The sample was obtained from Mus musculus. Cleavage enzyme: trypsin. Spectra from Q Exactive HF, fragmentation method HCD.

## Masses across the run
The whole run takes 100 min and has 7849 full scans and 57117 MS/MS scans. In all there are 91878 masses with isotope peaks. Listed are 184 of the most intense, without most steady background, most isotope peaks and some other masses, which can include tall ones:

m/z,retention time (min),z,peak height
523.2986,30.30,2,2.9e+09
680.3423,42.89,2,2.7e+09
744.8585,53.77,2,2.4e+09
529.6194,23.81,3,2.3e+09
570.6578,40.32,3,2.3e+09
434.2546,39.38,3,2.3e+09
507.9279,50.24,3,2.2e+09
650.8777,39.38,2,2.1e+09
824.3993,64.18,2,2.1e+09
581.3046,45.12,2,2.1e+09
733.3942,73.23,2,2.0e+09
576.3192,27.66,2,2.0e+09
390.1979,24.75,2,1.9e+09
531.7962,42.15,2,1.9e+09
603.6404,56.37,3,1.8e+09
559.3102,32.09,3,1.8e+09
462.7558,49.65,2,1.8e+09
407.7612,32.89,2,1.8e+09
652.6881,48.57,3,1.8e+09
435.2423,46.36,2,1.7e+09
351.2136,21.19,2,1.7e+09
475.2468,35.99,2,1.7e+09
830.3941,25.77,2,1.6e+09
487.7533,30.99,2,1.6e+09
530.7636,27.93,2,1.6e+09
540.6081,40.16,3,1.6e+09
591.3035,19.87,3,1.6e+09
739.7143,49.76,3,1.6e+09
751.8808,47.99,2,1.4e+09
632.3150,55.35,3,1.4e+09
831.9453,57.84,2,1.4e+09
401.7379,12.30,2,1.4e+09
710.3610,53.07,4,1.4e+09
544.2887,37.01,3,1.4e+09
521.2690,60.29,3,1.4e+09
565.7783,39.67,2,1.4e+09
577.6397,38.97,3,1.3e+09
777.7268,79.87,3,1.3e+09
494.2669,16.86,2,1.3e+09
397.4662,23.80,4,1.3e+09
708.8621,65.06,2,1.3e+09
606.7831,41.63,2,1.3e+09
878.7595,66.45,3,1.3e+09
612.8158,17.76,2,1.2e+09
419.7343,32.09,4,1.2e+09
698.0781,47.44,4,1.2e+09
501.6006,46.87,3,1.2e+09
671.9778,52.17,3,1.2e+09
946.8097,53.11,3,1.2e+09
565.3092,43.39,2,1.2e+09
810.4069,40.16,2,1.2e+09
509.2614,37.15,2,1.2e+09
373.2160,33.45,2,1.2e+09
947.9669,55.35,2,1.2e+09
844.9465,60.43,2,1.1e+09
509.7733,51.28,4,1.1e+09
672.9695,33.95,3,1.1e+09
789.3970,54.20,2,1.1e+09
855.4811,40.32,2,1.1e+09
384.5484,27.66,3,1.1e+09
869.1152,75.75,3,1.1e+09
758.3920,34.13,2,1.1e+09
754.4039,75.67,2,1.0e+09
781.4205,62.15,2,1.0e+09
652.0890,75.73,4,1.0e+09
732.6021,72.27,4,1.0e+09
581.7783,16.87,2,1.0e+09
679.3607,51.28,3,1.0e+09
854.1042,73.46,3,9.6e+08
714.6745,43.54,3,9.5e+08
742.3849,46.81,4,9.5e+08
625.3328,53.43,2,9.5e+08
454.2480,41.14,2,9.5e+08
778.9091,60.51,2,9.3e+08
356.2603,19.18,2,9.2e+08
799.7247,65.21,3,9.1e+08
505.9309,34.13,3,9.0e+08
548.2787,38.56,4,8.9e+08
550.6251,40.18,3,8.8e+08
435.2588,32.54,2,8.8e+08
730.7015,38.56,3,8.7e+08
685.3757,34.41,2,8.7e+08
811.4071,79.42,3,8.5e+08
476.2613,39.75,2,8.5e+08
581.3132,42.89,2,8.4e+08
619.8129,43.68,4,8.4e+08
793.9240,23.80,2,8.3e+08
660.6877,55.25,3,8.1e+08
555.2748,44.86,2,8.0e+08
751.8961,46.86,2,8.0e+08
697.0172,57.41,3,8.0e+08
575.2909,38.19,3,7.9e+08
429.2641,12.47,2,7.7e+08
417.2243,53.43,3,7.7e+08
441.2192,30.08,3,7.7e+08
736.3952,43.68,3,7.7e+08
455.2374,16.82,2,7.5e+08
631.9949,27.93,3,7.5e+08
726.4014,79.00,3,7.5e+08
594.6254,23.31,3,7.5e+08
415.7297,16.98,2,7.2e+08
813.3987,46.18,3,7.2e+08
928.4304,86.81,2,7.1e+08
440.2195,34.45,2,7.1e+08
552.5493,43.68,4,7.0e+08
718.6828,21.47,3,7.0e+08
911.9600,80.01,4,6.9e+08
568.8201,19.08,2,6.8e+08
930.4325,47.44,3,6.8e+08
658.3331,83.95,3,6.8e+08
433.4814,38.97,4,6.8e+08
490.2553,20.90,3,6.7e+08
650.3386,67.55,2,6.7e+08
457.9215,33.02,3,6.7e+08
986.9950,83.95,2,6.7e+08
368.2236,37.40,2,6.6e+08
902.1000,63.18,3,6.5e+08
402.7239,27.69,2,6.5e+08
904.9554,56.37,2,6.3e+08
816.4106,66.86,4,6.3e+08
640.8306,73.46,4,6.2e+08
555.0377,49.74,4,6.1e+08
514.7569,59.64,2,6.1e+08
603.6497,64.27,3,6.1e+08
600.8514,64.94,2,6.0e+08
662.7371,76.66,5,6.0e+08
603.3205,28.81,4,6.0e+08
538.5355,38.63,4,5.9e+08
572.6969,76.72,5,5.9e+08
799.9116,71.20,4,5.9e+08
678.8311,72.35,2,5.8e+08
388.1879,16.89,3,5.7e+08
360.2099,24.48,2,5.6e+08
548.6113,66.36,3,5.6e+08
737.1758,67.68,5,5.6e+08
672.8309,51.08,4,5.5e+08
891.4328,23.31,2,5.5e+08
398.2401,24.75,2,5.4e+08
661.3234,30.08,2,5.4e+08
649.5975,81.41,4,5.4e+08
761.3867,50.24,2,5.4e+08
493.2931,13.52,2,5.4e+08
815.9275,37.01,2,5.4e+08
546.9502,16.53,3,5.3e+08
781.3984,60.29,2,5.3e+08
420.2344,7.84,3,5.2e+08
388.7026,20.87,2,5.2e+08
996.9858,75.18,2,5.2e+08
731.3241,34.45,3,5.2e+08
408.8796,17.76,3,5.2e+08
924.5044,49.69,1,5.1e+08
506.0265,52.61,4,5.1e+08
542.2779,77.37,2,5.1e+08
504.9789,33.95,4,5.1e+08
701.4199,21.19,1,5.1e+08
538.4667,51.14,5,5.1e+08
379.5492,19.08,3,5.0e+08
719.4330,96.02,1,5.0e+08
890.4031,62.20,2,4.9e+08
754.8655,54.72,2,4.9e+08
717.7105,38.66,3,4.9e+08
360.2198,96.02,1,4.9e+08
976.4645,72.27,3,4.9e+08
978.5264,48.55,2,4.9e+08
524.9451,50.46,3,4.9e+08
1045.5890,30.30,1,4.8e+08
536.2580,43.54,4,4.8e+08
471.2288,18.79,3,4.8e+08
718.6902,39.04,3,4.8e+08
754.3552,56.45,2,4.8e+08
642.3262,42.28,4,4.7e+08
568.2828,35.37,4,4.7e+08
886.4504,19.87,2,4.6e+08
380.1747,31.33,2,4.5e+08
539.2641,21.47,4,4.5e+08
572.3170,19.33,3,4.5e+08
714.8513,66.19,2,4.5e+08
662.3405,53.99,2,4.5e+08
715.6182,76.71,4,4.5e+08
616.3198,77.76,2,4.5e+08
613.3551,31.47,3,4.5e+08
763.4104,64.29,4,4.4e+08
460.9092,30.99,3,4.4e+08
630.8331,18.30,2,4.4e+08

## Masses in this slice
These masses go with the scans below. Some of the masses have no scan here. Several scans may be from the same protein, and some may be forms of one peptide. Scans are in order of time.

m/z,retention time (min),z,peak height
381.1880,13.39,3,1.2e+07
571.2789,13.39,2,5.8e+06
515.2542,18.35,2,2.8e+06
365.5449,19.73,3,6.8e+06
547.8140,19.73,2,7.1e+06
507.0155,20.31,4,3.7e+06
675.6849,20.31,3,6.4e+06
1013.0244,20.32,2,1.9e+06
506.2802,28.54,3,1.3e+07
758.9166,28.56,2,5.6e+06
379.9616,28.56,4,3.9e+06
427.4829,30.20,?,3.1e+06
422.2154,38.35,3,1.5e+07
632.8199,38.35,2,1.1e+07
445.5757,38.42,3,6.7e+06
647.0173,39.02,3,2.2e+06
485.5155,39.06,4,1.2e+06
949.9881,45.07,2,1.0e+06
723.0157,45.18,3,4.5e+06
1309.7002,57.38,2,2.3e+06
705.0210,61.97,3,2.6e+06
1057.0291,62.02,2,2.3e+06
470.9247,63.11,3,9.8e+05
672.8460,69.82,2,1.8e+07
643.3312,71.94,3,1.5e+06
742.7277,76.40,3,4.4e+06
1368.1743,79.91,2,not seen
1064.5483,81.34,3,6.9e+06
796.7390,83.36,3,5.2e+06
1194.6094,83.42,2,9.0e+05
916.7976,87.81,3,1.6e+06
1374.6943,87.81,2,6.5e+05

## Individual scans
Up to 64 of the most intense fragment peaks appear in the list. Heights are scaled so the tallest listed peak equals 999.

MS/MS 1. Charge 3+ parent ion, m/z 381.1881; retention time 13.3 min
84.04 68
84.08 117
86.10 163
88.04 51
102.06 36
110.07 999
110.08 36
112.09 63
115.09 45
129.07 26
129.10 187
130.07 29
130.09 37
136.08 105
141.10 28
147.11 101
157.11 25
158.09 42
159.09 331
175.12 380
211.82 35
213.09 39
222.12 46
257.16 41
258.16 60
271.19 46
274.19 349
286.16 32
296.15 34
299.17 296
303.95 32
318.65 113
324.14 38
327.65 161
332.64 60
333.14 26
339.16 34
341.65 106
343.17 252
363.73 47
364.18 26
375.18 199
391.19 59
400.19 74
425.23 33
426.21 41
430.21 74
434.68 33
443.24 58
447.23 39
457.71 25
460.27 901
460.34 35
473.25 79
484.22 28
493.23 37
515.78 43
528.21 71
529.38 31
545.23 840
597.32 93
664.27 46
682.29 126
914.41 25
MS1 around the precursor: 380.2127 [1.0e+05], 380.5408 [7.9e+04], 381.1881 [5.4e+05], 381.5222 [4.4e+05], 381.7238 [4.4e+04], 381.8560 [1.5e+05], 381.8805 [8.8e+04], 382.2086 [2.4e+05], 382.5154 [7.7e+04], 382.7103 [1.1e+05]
Identified fragments: y1 at 175.12, y2 at 274.19, y3 at 460.27, y4 at 597.32, y4^2+ at 299.17, y6^2+ at 400.19, y7 at 914.41, y7^2+ at 457.71, y8^2+ at 493.23, b3 at 343.17, b4 at 430.21, b5 at 545.23, b6 at 682.29, b6^2+ at 341.65, b7^2+ at 434.68, b8^2+ at 484.22, y1-18 at 157.11, y1-17 at 158.09, y2-17 at 257.16, y3-17 at 443.24, y3-17^2+ at 222.12, y6-18^2+ at 391.19, b5-17 at 528.21, b6-18^2+ at 332.64, b6-17^2+ at 333.14, p-18^3+ at 375.18, internal WV-28 at 258.16, internal WV at 286.16, immonium D at 88.04, immonium H at 110.07, immonium R-17 at 112.09, immonium W at 159.09
Suggested sequence: RADSDHWVR
How sure: 0.99
Protein: Titin (Ttn, A2ASS6)

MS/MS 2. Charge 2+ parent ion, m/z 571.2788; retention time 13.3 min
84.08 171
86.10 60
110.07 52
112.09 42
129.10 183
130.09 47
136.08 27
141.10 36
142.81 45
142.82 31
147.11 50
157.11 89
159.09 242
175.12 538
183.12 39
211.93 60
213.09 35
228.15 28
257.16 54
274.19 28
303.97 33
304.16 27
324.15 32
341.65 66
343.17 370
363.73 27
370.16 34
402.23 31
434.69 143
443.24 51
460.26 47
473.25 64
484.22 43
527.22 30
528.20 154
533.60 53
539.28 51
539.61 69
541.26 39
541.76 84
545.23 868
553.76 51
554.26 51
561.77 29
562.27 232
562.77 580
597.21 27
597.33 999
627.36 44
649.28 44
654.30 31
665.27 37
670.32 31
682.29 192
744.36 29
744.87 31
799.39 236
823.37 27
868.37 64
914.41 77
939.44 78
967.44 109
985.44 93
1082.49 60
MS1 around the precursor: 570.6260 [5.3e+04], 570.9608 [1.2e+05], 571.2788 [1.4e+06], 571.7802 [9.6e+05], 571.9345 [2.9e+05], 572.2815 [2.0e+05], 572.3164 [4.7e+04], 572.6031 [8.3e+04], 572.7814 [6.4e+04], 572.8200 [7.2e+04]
The same neutral mass as scan 1, in a different charge state and at about the same time. The peaks in common include that scan's b6^2+, b7^2+, b8^2+, y1, y2, y3, y4 and y7.
Identified fragments: y1 at 175.12, y2 at 274.19, y3 at 460.26, y4 at 597.33, y6 at 799.39, y7 at 914.41, y8 at 985.44, b2 at 228.15, b3 at 343.17, b5 at 545.23, b6 at 682.29, b6^2+ at 341.65, b7 at 868.37, b7^2+ at 434.69, b8 at 967.44, b8^2+ at 484.22, y1-18 at 157.11, y2-17 at 257.16, y3-17 at 443.24, b5-18 at 527.22, b5-17 at 528.20, a8 at 939.44, p-18^2+ at 562.27, p-17^2+ at 562.77, internal HW at 324.15, immonium H at 110.07, immonium R-17 at 112.09, immonium W at 159.09
Suggested sequence: RADSDHWVR
How sure: 0.99
Protein: Titin (Ttn, A2ASS6)

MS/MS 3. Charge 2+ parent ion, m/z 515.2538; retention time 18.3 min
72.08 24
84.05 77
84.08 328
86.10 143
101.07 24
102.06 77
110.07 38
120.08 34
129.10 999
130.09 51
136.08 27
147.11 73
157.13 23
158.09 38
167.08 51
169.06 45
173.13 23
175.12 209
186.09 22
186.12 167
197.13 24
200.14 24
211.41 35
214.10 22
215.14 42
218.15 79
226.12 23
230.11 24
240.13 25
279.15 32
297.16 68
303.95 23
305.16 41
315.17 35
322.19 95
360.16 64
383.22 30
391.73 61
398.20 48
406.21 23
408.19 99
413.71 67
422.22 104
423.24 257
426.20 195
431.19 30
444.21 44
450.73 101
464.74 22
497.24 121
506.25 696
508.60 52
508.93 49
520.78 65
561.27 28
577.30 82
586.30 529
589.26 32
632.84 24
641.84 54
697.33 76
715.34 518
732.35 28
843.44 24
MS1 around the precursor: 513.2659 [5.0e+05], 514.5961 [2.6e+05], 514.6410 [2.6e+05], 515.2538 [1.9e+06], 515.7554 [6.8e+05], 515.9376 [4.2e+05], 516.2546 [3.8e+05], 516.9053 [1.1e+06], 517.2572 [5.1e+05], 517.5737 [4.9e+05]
Identified fragments: y1 at 175.12, y2 at 322.19, y3 at 423.24, y4 at 586.30, y5 at 715.34, y6 at 843.44, y6^2+ at 422.22, y7^2+ at 450.73, b3 at 315.17, b4 at 444.21, y1-17 at 158.09, y2-17 at 305.16, y3-17 at 406.21, y5-18 at 697.33, y6-17^2+ at 413.71, b2-18 at 169.06, b3-18 at 297.16, b4-18 at 426.20, b5-18 at 589.26, a1 at 102.06, p-18^2+ at 506.25, internal GK at 186.12, immonium E-18 at 84.05, immonium K-17 at 84.08, immonium F at 120.08, immonium Y at 136.08
Suggested sequence: EGKEYTFR
How sure: 0.99
Protein: Titin (Ttn, A2ASS6)

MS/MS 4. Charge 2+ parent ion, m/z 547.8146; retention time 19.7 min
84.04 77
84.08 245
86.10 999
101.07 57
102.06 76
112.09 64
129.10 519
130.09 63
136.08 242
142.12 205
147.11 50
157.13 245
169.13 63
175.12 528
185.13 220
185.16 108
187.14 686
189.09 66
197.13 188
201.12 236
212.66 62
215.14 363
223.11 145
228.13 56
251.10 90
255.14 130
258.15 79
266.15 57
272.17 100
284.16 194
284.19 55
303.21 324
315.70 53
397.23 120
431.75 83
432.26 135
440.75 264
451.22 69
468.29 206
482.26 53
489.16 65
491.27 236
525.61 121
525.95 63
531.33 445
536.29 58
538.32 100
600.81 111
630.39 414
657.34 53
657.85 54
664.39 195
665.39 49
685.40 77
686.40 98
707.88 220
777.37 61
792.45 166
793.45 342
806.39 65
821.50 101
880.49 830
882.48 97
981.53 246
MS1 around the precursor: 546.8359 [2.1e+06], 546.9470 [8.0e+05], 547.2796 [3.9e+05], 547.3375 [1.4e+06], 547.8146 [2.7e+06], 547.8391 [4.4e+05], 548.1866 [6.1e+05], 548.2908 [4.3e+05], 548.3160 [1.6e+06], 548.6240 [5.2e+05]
Identified fragments: y1 at 175.12, y2 at 303.21, y3 at 432.26, y4 at 531.33, y5 at 630.39, y5^2+ at 315.70, y6 at 793.45, y6^2+ at 397.23, y7 at 880.49, y7^2+ at 440.75, y8 at 981.53, y8^2+ at 491.27, b2 at 215.14, y7-18^2+ at 431.75, y8-18^2+ at 482.26, b2-18 at 197.13, b3-18 at 284.16, a2 at 187.14, internal TS at 189.09, internal SY-28 at 223.11, internal SY at 251.10, internal EK at 258.15, internal TSYV at 451.22, immonium E-18 at 84.04, immonium K-17 at 84.08, immonium L/I at 86.10, immonium E at 102.06, immonium R-17 at 112.09, immonium Y at 136.08
Suggested sequence: ITSYVVEKR
How sure: 0.99
Protein: Titin (Ttn, A2ASS6)

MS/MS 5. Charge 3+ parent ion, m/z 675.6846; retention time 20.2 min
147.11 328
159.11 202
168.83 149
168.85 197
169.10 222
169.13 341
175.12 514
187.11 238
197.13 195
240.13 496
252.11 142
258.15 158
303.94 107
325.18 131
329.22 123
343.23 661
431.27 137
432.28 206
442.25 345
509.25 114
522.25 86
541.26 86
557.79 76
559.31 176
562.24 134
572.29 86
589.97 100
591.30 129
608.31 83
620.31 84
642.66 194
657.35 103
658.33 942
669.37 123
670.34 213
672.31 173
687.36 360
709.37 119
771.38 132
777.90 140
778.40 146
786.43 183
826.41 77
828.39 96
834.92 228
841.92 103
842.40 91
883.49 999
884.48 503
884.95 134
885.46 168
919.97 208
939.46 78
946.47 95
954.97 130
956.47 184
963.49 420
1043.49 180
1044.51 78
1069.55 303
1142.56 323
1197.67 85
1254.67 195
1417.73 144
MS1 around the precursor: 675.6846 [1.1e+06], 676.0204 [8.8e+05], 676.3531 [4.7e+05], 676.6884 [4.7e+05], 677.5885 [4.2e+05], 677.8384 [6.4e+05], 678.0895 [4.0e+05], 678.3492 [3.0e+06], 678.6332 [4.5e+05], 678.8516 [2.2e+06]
Identified fragments: y1 at 147.11, y3 at 343.23, y5 at 559.31, y6 at 687.36, y7 at 786.43, y8 at 883.49, y8^2+ at 442.25, y10 at 1069.55, y11 at 1197.67, y12 at 1254.67, y13 at 1417.73, y13^2+ at 709.37, y14^2+ at 777.90, y15^2+ at 834.92, y16^3+ at 589.97, y17^2+ at 919.97, y18^2+ at 963.49, y18^3+ at 642.66, b2 at 187.11, b3 at 258.15, b6 at 608.31, b7 at 771.38, b8 at 828.39, b11 at 1142.56, b12^2+ at 620.31, b16^2+ at 841.92, y6-17 at 670.34, y15-17^2+ at 826.41, y18-17^2+ at 954.97, b2-18 at 169.10, b3-18 at 240.13, b6-17 at 591.30, b9-17 at 939.46, a2 at 159.11, internal PV-28 at 169.13, internal PV at 197.13, internal NH at 252.11, internal PVQ at 325.18, internal PVQSE at 541.26, y14^2+ iso1 at 778.40
Suggested sequence: VSAVNHYGKGEPVQSEPVK
How sure: 0.99
Protein: Titin (Ttn, A2ASS6)

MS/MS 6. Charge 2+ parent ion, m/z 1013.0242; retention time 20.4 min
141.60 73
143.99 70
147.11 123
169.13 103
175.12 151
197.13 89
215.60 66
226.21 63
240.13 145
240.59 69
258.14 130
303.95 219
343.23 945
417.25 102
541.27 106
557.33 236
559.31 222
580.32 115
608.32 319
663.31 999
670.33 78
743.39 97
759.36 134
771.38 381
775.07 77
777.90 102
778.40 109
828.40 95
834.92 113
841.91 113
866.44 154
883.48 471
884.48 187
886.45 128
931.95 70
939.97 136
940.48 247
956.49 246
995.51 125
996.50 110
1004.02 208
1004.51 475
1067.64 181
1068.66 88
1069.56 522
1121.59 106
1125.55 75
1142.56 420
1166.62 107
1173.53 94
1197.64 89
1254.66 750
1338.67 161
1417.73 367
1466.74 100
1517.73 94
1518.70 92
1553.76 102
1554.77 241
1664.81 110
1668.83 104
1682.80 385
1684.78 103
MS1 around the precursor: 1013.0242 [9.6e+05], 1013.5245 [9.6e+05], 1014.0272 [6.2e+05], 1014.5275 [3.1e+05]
The same neutral mass as scan 5, at another charge and at about the same time. Recurring here: scan 5's y5, y8, y10, y11, y12, y13, y14^2+ and y15^2+.
Identified fragments: y1 at 147.11, y3 at 343.23, y5 at 559.31, y8 at 883.48, y10 at 1069.56, y11 at 1197.64, y12 at 1254.66, y13 at 1417.73, y14 at 1554.77, y14^2+ at 777.90, y15 at 1668.83, y15^2+ at 834.92, b3 at 258.14, b6 at 608.32, b7 at 771.38, b8 at 828.40, b9 at 956.49, b11 at 1142.56, b13 at 1338.67, b14 at 1466.74, b15 at 1553.76, b16 at 1682.80, b16^2+ at 841.91, b18^2+ at 939.97, b3-18 at 240.13, b10-18 at 995.51, b10-17 at 996.50, b11-17 at 1125.55, b16-18 at 1664.81, a6 at 580.32, a7 at 743.39, p-18^2+ at 1004.02, p-17^2+ at 1004.51, internal PV-28 at 169.13, internal PV at 197.13, y14^2+ iso1 at 778.40
Suggested sequence: VSAVNHYGKGEPVQSEPVK
How sure: 0.99
Protein: Titin (Ttn, A2ASS6)

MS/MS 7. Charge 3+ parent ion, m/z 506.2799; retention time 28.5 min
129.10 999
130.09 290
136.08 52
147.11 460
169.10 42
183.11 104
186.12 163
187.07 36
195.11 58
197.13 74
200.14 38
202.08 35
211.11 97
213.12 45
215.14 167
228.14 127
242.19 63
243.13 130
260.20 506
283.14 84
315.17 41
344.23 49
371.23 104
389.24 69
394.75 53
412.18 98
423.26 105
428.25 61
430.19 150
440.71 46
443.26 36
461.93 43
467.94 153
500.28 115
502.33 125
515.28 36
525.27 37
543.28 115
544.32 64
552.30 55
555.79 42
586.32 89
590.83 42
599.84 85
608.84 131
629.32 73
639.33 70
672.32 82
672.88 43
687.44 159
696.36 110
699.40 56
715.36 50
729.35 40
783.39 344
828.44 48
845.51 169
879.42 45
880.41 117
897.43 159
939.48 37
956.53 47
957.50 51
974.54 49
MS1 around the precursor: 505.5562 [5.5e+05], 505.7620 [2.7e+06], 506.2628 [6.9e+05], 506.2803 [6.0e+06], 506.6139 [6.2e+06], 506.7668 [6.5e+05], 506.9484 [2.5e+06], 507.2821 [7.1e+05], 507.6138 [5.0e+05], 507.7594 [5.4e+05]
Identified fragments: y1 at 147.11, y2 at 260.20, y3 at 389.24, y4 at 502.33, y6 at 687.44, y6^2+ at 344.23, y7^2+ at 394.75, y8 at 845.51, y8^2+ at 423.26, y10^2+ at 544.32, y11^2+ at 608.84, y13^3+ at 467.94, b4 at 430.19, b5 at 543.28, b6 at 672.32, b7 at 729.35, b12^2+ at 629.32, y1-18 at 129.10, y1-17 at 130.09, y2-18 at 242.19, y3-18 at 371.23, y11-18^2+ at 599.84, b3-18 at 283.14, b4-18 at 412.18, b5-18 at 525.27, b11-18^2+ at 555.79, a5 at 515.28, p-18^3+ at 500.28, internal GK at 186.12, internal EG at 187.07, internal EL-28 at 215.14, internal EL at 243.13, internal GKEL at 428.25
Suggested sequence: DGKELEGTGKLEIK
How sure: 0.99
Protein: Titin (Ttn, A2ASS6)
Probable second peptide in the scan: LNSGSYELK [z=2] - b2 at 228.14, b3 at 315.17, y4 at 552.30, y5 at 639.33, y6 at 696.36, y7 at 783.39, y8 at 897.43

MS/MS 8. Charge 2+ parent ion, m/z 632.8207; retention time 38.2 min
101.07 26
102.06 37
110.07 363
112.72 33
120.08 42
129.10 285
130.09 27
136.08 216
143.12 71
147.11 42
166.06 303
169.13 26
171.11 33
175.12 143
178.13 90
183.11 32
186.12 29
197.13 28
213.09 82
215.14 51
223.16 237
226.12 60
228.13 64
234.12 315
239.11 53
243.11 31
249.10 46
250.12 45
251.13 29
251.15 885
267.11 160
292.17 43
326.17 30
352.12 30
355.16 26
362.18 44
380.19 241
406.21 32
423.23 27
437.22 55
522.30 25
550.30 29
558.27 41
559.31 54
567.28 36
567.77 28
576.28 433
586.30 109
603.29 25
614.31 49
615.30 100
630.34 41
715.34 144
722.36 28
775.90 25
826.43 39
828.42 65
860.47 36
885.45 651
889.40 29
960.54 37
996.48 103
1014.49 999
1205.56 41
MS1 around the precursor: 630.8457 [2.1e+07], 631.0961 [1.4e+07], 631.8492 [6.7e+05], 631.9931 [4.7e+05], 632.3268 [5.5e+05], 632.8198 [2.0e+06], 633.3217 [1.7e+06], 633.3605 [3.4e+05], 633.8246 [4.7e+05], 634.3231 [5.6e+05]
Identified fragments: y1 at 175.12, y3 at 423.23, y4 at 586.30, y5 at 715.34, y6 at 828.42, y7 at 885.45, y8 at 1014.49, y9^2+ at 576.28, b2 at 251.15, b3 at 380.19, b4 at 437.22, b5 at 550.30, y3-17 at 406.21, y8-18 at 996.48, b3-18 at 362.18, a2 at 223.16, a5 at 522.30, internal GI-28 at 143.12, internal GI at 171.11, internal HE-28 at 239.11, internal HE-18 at 249.10, internal HE at 267.11, immonium E at 102.06, immonium H at 110.07, immonium F at 120.08, immonium Y at 136.08
Suggested sequence: LHEGIEYTFR
How sure: 0.99
Protein: Titin (Ttn, A2ASS6)

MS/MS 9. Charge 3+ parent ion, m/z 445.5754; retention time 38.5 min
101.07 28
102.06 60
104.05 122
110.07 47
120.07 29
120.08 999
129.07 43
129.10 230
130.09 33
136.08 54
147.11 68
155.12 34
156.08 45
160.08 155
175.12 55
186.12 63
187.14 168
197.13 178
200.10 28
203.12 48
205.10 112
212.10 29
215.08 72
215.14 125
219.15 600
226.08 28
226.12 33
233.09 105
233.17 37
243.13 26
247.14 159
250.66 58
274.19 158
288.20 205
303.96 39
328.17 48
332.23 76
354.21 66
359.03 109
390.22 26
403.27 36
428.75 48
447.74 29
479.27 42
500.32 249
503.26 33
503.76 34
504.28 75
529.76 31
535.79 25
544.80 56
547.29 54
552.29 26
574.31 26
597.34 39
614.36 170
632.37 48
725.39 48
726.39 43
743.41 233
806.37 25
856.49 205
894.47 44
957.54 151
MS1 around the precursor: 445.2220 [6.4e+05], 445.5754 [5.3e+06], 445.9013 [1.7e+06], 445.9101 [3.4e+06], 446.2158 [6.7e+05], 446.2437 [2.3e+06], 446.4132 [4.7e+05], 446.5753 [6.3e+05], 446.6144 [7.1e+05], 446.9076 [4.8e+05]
Identified fragments: y1 at 147.11, y3 at 332.23, y4 at 403.27, y5 at 500.32, y5^2+ at 250.66, y6 at 614.36, y7 at 743.41, y8 at 856.49, y8^2+ at 428.75, y9 at 957.54, y9^2+ at 479.27, y10^2+ at 544.80, b2 at 247.14, y1-18 at 129.10, y1-17 at 130.09, y6-17 at 597.34, y7-18 at 725.39, y7-17 at 726.39, y10-18^2+ at 535.79, a2 at 219.15, internal AG-28 at 101.07, internal AG at 129.07, internal GK at 186.12, internal TI-28 at 187.14, internal TI-18 at 197.13, internal MT-28 at 205.10, internal NP at 212.10, internal MT-18 at 215.08, internal TI at 215.14, internal PAG at 226.12, internal MT at 233.09, internal IE at 243.13, internal PAGK at 354.21, immonium E at 102.06, immonium M at 104.05, immonium F at 120.08
Suggested sequence: FVMTIENPAGKK
How sure: 0.99
Protein: Titin (Ttn, A2ASS6)

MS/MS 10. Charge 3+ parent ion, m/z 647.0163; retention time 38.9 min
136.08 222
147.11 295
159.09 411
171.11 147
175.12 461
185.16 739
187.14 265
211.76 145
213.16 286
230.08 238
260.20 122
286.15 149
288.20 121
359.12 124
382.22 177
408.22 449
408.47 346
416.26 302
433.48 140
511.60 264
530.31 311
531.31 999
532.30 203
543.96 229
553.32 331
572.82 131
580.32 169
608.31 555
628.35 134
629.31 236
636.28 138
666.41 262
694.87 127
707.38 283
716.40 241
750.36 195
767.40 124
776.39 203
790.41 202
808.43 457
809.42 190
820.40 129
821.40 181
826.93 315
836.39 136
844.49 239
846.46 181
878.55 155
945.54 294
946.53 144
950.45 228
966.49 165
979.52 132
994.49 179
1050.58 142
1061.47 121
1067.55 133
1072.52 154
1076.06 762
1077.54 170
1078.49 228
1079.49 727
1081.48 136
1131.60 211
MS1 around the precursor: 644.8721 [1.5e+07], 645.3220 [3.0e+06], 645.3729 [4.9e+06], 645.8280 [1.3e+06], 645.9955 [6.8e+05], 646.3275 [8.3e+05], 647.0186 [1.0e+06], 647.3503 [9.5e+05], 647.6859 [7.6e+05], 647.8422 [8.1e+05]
Identified fragments: y1 at 147.11, y2 at 260.20, y6 at 716.40, y7 at 844.49, y8 at 945.54, y9 at 1131.60, b4 at 382.22, b6 at 608.31, b7 at 707.38, b8 at 808.43, b8-18 at 790.41, b10-18 at 1077.54, immonium W at 159.09
Suggested sequence: GRPAPEVTWTKDNINLK
How sure: 0.99
Protein: Titin (Ttn, A2ASS6)

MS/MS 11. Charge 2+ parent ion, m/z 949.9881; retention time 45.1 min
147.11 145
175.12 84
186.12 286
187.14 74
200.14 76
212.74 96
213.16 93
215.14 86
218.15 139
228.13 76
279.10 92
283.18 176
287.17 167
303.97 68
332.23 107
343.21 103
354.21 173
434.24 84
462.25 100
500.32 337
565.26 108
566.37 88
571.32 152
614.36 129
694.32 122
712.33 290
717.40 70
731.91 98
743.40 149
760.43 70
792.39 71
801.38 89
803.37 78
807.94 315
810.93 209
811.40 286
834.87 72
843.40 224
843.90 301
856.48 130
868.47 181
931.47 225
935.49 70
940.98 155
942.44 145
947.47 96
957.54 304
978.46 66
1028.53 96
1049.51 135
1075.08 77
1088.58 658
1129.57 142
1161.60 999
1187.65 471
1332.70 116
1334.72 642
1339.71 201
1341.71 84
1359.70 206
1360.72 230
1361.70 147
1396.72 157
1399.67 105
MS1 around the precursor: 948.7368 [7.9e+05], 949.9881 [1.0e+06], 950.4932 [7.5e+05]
Compared with scan 9, this peptide measures about 564.26 Da heavier. The peaks in common include that scan's y1, y3, y5, y6, y7, y8 and y9. Shifted by that mass: scan 9's b2 to 811.40 (b7 here).
Identified fragments: y1 at 147.11, y3 at 332.23, y5 at 500.32, y6 at 614.36, y7 at 743.40, y8 at 856.48, y9 at 957.54, y10 at 1088.58, y11 at 1187.65, y12 at 1334.72, y13^2+ at 731.91, y14^2+ at 760.43, y15^2+ at 810.93, y16^2+ at 868.47, b2 at 279.10, b5 at 565.26, b6 at 712.33, b7 at 811.40, b8 at 942.44, b12 at 1399.67, b6-18 at 694.32, p-18^2+ at 940.98, internal GK at 186.12, internal TI-28 at 187.14, internal TI at 215.14, internal TGK at 287.17, internal PAGK at 354.21, internal TGKF at 434.24
Suggested sequence: YDTGKFVMTIENPAGKK
How sure: 0.99
Protein: Titin (Ttn, A2ASS6)

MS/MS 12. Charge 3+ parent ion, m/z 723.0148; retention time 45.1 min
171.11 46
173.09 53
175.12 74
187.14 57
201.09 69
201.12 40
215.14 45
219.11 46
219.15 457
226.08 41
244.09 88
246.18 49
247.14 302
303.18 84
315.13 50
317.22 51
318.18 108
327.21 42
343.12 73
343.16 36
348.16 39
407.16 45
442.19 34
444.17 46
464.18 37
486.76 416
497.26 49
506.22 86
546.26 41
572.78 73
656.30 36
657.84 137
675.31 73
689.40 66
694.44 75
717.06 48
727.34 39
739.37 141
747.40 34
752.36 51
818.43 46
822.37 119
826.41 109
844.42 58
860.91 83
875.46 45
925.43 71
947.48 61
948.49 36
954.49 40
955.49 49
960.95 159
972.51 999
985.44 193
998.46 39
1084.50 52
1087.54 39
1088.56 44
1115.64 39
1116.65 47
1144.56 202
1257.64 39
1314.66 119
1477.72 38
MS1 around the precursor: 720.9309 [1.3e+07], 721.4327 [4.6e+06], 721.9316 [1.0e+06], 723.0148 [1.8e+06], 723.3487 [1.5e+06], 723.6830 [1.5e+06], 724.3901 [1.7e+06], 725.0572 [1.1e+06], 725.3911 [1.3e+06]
Identified fragments: y2 at 246.18, y3 at 317.22, y6 at 689.40, y7 at 818.43, y8 at 875.46, y9 at 972.51, y9^2+ at 486.76, y10 at 1087.54, y11 at 1144.56, y11^2+ at 572.78, y12 at 1257.64, y13 at 1314.66, y13^2+ at 657.84, y14 at 1477.72, y14^2+ at 739.37, y16^2+ at 860.91, y17^2+ at 925.43, y18^2+ at 960.95, b2 at 247.14, b3 at 318.18, y9-17 at 955.49, a2 at 219.15, internal GI at 171.11, internal AE-28 at 173.09, internal AE at 201.09, internal FA at 219.11, internal EN-18 at 226.08, internal EN at 244.09, internal AEN at 315.13, internal GIGD at 343.16, internal FAE at 348.16, internal NEY at 407.16, internal AENE at 444.17, internal NEYG at 464.18, internal PGETRD at 656.30
Suggested sequence: VFAENEYGIGDPGETRDAVK
How sure: 0.99
Protein: Titin (Ttn, A2ASS6)
Probable second peptide in the scan: DSGTVYFEAGDQR [z=2] - y1 at 175.12, y2 at 303.18, y5 at 546.26, y7 at 822.37, y8 at 985.44, y9 at 1084.50

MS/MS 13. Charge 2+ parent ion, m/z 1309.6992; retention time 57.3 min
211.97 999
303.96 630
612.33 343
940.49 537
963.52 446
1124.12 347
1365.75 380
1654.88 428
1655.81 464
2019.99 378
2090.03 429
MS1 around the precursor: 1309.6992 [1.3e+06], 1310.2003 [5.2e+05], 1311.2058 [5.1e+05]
Identified fragments: y9 at 963.52, b9 at 940.49, b13 at 1365.75, b16 at 1654.88
Suggested sequence: AGKDIRPSDIAQITSTPTSSMLTVK selected as M+1
How sure: 0.60
Protein: Titin (Ttn, A2ASS6), if the peptide is right

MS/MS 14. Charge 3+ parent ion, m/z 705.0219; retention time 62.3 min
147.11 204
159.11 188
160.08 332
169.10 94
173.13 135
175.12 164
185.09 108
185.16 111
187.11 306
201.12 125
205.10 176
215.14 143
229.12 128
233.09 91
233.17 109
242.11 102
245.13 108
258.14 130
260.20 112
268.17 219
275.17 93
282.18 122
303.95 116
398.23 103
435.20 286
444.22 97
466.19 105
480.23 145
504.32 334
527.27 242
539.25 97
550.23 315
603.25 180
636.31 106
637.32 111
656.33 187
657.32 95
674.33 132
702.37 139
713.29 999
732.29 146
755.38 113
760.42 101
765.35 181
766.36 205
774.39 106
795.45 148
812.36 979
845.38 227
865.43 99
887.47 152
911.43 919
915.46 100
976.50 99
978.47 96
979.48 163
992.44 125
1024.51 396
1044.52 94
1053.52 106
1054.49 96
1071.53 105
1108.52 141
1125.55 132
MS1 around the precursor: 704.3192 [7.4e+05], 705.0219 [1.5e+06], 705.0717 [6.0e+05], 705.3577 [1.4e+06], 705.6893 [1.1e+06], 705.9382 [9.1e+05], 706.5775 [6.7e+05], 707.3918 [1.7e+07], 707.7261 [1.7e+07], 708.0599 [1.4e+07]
Identified fragments: y1 at 147.11, y2 at 275.17, y3 at 435.20, y4 at 550.23, y5 at 713.29, y6 at 812.36, y7 at 911.43, y8 at 1024.51, y9 at 1125.55, b2 at 187.11, b7 at 674.33, y2-17 at 258.14, b2-18 at 169.10, b3-18 at 268.17, b7-18 at 656.33, b8-18 at 755.38, b11-18 at 1071.53, a2 at 159.11, internal VE-28 at 201.12, internal TL at 215.14, internal VE at 229.12
Suggested sequence: VSVESTAVNTTLVVYDC[+57.0215]QK
How sure: 0.99
Protein: Titin (Ttn, A2ASS6)

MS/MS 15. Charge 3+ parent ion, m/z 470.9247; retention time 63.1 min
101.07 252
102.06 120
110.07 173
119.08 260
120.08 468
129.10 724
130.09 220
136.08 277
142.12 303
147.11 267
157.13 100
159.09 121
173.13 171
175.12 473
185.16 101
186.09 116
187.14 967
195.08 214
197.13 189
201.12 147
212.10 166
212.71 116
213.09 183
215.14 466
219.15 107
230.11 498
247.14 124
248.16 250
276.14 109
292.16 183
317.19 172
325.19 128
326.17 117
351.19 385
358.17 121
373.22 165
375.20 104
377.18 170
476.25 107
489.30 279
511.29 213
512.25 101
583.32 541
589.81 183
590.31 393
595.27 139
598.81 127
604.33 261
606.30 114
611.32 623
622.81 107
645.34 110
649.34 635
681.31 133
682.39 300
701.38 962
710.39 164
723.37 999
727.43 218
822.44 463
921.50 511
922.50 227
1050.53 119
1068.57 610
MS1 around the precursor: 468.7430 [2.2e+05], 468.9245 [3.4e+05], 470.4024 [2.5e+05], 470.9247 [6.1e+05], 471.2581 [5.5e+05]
Identified fragments: nothing assigned
Suggested sequence: no peptide assigned

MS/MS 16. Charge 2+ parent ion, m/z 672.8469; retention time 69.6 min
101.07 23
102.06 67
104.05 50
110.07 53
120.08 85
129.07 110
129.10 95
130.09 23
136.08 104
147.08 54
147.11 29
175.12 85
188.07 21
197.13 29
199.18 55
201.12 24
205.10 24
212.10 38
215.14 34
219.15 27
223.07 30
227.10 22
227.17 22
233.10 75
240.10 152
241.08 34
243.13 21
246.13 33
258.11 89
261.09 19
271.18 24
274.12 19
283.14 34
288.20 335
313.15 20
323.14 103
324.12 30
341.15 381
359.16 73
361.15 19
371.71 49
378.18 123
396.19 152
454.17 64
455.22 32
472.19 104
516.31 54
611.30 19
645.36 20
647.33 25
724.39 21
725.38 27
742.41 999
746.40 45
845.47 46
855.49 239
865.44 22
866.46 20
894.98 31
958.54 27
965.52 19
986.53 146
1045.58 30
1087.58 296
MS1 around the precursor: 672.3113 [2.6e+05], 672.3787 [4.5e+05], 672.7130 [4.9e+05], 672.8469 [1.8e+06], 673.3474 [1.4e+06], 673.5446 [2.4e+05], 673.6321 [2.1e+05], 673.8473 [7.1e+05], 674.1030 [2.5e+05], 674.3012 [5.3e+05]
Identified fragments: y1 at 175.12, y2 at 288.20, y4 at 516.31, y5 at 645.36, y6 at 742.41, y6^2+ at 371.71, y7 at 855.49, y8 at 986.53, y9 at 1087.58, b2 at 258.11, b3 at 359.16, y2-17 at 271.18, y6-18 at 724.39, y6-17 at 725.38, b2-18 at 240.10, b2-17 at 241.08, b3-18 at 341.15, b4-18 at 472.19, a1 at 102.06, internal TM-28 at 205.10, internal EL-28 at 215.14, internal PE at 227.10, internal TM at 233.10, internal EL at 243.13, internal QTM at 361.15, immonium Q at 101.07, immonium M at 104.05
Suggested sequence: EQTMLPELDLR
How sure: 0.99
Protein: Titin (Ttn, A2ASS6)

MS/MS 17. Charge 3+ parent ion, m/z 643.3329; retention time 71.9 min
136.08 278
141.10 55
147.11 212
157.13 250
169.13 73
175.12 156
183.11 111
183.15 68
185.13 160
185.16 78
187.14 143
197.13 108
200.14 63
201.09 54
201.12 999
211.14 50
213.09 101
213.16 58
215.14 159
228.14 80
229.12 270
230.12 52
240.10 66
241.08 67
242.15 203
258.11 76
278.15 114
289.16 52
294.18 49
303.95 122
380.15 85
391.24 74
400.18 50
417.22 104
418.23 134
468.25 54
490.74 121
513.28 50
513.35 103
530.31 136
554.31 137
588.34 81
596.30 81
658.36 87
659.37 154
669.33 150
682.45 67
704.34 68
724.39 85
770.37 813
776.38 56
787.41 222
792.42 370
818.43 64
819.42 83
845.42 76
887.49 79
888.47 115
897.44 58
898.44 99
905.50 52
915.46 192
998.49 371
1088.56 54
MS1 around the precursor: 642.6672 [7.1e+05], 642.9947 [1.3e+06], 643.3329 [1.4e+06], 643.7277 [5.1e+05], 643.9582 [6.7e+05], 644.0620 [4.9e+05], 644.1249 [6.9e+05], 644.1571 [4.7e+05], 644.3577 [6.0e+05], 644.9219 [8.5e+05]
Identified fragments: y1 at 175.12, y2 at 289.16, y3 at 417.22, y4 at 530.31, y5 at 658.36, y6 at 787.41, y7 at 915.46, b2 at 242.15, y4-17 at 513.28, y6-17 at 770.37, y7-17 at 898.44
Suggested sequence: IQIQWDEVQEQLQNR selected as M+1
How sure: 0.90
Protein: Dystrophin (Dmd, P11531)

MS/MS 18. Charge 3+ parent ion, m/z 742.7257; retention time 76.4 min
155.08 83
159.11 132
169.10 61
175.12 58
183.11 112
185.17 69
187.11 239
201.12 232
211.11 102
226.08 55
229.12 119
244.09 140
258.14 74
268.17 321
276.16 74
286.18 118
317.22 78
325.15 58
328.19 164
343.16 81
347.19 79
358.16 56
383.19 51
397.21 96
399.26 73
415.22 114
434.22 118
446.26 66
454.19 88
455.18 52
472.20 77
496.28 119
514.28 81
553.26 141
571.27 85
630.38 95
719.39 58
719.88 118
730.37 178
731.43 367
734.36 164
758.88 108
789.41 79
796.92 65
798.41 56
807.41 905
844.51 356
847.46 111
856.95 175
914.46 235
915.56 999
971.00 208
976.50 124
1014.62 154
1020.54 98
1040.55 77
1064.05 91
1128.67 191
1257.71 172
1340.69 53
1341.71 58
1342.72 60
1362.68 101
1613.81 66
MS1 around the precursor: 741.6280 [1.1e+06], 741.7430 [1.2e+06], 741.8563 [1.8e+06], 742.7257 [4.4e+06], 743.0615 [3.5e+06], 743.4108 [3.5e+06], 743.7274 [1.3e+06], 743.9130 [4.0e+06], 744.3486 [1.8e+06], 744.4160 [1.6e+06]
Identified fragments: nothing assigned
Suggested sequence: unassigned

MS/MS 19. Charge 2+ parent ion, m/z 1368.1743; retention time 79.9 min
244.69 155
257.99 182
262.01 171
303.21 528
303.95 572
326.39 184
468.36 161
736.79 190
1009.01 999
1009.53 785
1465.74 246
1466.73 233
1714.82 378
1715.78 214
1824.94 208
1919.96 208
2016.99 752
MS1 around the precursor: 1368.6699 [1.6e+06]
Identified fragments: y2 at 303.21, y13 at 1465.74, y17 at 1919.96, y18 at 2016.99, y18^2+ at 1009.01
Suggested sequence: AMLSWEPPLEDGGSEITNYIIDKR selected as M+1
How sure: 0.60
Protein: Titin (Ttn, A2ASS6), if the peptide is right

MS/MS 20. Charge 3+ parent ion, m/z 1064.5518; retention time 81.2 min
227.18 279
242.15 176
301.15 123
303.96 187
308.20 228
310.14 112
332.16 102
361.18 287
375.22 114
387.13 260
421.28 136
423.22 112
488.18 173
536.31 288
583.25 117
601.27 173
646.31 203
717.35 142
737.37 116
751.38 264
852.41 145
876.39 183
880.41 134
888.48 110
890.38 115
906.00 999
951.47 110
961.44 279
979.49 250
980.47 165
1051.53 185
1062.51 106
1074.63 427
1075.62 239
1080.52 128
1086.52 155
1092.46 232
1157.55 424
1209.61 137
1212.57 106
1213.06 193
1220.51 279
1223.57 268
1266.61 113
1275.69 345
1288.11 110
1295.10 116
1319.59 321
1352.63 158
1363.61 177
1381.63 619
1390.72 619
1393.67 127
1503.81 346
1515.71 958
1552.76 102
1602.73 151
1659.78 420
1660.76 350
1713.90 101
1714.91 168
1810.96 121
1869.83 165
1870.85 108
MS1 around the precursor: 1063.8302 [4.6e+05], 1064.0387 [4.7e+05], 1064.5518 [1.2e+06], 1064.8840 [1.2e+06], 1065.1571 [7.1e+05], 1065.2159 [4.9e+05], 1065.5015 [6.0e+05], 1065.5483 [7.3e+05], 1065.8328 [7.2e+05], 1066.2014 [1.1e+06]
Identified fragments: y3 at 375.22, y6 at 751.38, y9 at 1074.63, y12 at 1275.69, y13 at 1390.72, y14 at 1503.81, y17 at 1810.96, y17^2+ at 906.00, b6 at 646.31, b7 at 717.35, b8 at 880.41, b9 at 979.49, b10 at 1080.52, b11 at 1266.61, b12 at 1381.63, b10-18 at 1062.51, b12-18 at 1363.61, a8 at 852.41, internal PPI at 308.20, internal DPP at 310.14, internal PPII at 421.28, internal DPPI at 423.22, internal PPIID at 536.31
Suggested sequence: EVSKDSAYVTWDPPIIDGGSPIINYVVEK
How sure: 0.90
Protein: Titin (Ttn, A2ASS6)

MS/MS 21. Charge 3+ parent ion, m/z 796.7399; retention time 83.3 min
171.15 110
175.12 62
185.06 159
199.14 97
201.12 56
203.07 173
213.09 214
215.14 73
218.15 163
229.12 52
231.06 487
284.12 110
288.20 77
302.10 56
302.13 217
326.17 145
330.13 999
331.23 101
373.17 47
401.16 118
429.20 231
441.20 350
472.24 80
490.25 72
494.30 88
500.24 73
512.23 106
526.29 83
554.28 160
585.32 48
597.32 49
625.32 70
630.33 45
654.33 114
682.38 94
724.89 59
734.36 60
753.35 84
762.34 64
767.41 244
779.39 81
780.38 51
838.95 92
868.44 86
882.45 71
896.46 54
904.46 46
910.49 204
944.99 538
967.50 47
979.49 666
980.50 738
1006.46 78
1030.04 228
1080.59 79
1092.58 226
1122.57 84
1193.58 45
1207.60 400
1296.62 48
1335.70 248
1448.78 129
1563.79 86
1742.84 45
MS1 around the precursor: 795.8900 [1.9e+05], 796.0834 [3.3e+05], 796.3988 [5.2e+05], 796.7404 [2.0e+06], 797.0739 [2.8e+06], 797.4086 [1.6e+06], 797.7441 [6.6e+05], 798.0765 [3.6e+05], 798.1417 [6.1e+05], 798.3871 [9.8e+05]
Identified fragments: y2 at 218.15, y3 at 331.23, y4 at 494.30, y5 at 654.33, y6 at 767.41, y8 at 979.49, y8^2+ at 490.25, y9 at 1092.58, y10 at 1207.60, y11 at 1335.70, y12 at 1448.78, y12^2+ at 724.89, y13 at 1563.79, y14^2+ at 838.95, y15^2+ at 896.46, y16^2+ at 944.99, y17^2+ at 980.50, y18^2+ at 1030.04, b2 at 231.06, b3 at 330.13, b4 at 429.20, b5 at 500.24, b12 at 1296.62, y2-17 at 201.12, a2 at 203.07, a3 at 302.13, a5 at 472.24, internal VV-28 at 171.15, internal VV at 199.14, internal PD at 213.09, internal DL at 229.12, internal APD at 284.12, internal PDL at 326.17, internal PDLD at 441.20, internal PDLDL at 554.28, internal PDLDLK at 682.38
Suggested sequence: DDVVAPDLDLKDLPDLC[+57.0215]YLAK
How sure: 0.99
Protein: Titin (Ttn, A2ASS6)

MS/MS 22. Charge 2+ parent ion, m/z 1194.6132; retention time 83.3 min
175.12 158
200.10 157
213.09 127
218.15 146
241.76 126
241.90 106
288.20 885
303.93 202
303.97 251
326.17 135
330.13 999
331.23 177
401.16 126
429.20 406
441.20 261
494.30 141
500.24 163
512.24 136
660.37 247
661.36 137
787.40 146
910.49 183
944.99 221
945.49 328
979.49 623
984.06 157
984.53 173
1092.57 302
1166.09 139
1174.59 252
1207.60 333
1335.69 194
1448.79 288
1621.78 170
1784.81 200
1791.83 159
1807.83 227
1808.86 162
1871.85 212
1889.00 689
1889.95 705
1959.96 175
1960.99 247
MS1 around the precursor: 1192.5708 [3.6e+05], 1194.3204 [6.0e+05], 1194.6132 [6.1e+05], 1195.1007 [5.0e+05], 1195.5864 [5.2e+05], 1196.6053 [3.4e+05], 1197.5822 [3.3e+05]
Same neutral mass as scan 21, in a different charge state and at about the same time. Recurring here: scan 21's y3, y4, y8, y9, y10, y11, y12 and y16^2+.
Identified fragments: y2 at 218.15, y3 at 331.23, y4 at 494.30, y8 at 979.49, y9 at 1092.57, y10 at 1207.60, y11 at 1335.69, y12 at 1448.79, y16 at 1889.00, y16^2+ at 944.99, b3 at 330.13, b4 at 429.20, b5 at 500.24, b15 at 1621.78, internal PD at 213.09, internal PDL at 326.17, internal PDLD at 441.20, y16^2+ iso1 at 945.49
Suggested sequence: DDVVAPDLDLKDLPDLC[+57.0215]YLAK
How sure: 0.90
Protein: Titin (Ttn, A2ASS6)

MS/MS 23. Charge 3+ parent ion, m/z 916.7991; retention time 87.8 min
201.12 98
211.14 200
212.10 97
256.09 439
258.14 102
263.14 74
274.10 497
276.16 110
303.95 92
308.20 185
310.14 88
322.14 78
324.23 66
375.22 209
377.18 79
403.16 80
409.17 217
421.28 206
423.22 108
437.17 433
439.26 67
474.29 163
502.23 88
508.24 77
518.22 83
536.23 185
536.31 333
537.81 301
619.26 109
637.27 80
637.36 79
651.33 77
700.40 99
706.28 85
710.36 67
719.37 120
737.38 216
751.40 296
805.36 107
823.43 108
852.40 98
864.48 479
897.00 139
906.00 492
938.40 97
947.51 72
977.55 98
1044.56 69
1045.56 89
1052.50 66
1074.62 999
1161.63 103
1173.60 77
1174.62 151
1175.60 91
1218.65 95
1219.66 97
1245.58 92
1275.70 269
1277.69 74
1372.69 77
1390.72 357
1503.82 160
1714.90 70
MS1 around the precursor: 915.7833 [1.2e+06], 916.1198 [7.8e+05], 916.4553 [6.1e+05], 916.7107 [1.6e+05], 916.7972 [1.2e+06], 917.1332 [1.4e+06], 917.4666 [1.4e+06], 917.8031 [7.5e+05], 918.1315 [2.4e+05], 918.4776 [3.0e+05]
Compared with scan 20, this peptide measures about 443.26 Da lighter. The peaks in common include scan 20's y3, y6, y9, y12, y13, y14 and y17^2+. Shifted by that mass: scan 20's b9 to 536.23 (b5 here), b10 to 637.27 (b6 here).
Identified fragments: y2 at 276.16, y3 at 375.22, y4 at 474.29, y5 at 637.36, y6 at 751.40, y7 at 864.48, y8 at 977.55, y9 at 1074.62, y9^2+ at 537.81, y10 at 1161.63, y11 at 1218.65, y12 at 1275.70, y13 at 1390.72, y14 at 1503.82, y17^2+ at 906.00, b3 at 274.10, b4 at 437.17, b5 at 536.23, b6 at 637.27, b8 at 938.40, b11 at 1245.58, y2-18 at 258.14, y13-18 at 1372.69, y17-18^2+ at 897.00, b3-18 at 256.09, b5-18 at 518.22, b6-18 at 619.26, b7-18 at 805.36, a4 at 409.17, a5 at 508.24, internal VT at 201.12, internal PI at 211.14, internal YV at 263.14, internal PPI at 308.20, internal DPP at 310.14, internal SAY at 322.14, internal PII at 324.23, internal NYV at 377.18, internal TWD at 403.16, internal PPII at 421.28, internal DPPI at 423.22, internal VTWD at 502.23, internal PIINYV at 700.40, y11 iso1 at 1219.66
Suggested sequence: DSAYVTWDPPIIDGGSPIINYVVEK
How sure: 0.99
Protein: Titin (Ttn, A2ASS6)

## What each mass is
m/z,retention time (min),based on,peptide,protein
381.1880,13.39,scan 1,RADSDHWVR,Ttn
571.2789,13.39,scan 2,RADSDHWVR,Ttn
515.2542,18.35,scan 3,EGKEYTFR,Ttn
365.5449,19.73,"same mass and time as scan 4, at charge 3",ITSYVVEKR,Ttn
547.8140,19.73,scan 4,ITSYVVEKR,Ttn
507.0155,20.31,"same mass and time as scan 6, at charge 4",VSAVNHYGKGEPVQSEPVK,Ttn
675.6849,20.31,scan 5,VSAVNHYGKGEPVQSEPVK,Ttn
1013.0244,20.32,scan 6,VSAVNHYGKGEPVQSEPVK,Ttn
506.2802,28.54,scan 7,DGKELEGTGKLEIK,Ttn
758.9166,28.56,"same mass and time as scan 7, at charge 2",DGKELEGTGKLEIK,Ttn
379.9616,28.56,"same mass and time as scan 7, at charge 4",DGKELEGTGKLEIK,Ttn
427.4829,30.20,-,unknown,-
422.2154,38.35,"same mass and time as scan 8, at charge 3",LHEGIEYTFR,Ttn
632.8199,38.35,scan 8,LHEGIEYTFR,Ttn
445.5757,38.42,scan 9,FVMTIENPAGKK,Ttn
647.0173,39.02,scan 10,GRPAPEVTWTKDNINLK,Ttn
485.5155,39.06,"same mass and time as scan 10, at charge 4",GRPAPEVTWTKDNINLK,Ttn
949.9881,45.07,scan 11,YDTGKFVMTIENPAGKK,Ttn
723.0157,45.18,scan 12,VFAENEYGIGDPGETRDAVK,Ttn
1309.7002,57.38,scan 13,AGKDIRPSDIAQITSTPTSSMLTVK selected as M+1 (uncertain),"Ttn, if the peptide is right"
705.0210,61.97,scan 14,VSVESTAVNTTLVVYDC[+57.0215]QK,Ttn
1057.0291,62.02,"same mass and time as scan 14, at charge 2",VSVESTAVNTTLVVYDC[+57.0215]QK,Ttn
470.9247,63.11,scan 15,unknown,-
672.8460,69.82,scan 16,EQTMLPELDLR,Ttn
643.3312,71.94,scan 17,IQIQWDEVQEQLQNR selected as M+1,Dmd
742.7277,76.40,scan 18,unknown,-
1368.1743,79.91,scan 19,AMLSWEPPLEDGGSEITNYIIDKR selected as M+1 (uncertain),"Ttn, if the peptide is right"
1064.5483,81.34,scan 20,EVSKDSAYVTWDPPIIDGGSPIINYVVEK,Ttn
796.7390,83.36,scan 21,DDVVAPDLDLKDLPDLC[+57.0215]YLAK,Ttn
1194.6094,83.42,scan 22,DDVVAPDLDLKDLPDLC[+57.0215]YLAK,Ttn
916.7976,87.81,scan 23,DSAYVTWDPPIIDGGSPIINYVVEK,Ttn
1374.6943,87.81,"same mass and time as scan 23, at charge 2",DSAYVTWDPPIIDGGSPIINYVVEK,Ttn

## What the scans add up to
- Scans 1, 2, 3, 4, 5, 6, 7, 8, 9, 10, 11, 12, 14, 16, 20, 21, 22 and 23: 15 peptides of Titin (Ttn, A2ASS6). These scans cover residues 21418-21426, 21586-21614, 21649-21668, 21736-21743, 21764-21784, 21818-21836, 21929-21938, 22335-22353, 22591-22607, 22629-22645, 22847-22857, 23177-23185 and 23287-23300 of its 35213 residues. Scans 13 and 19 may belong here too.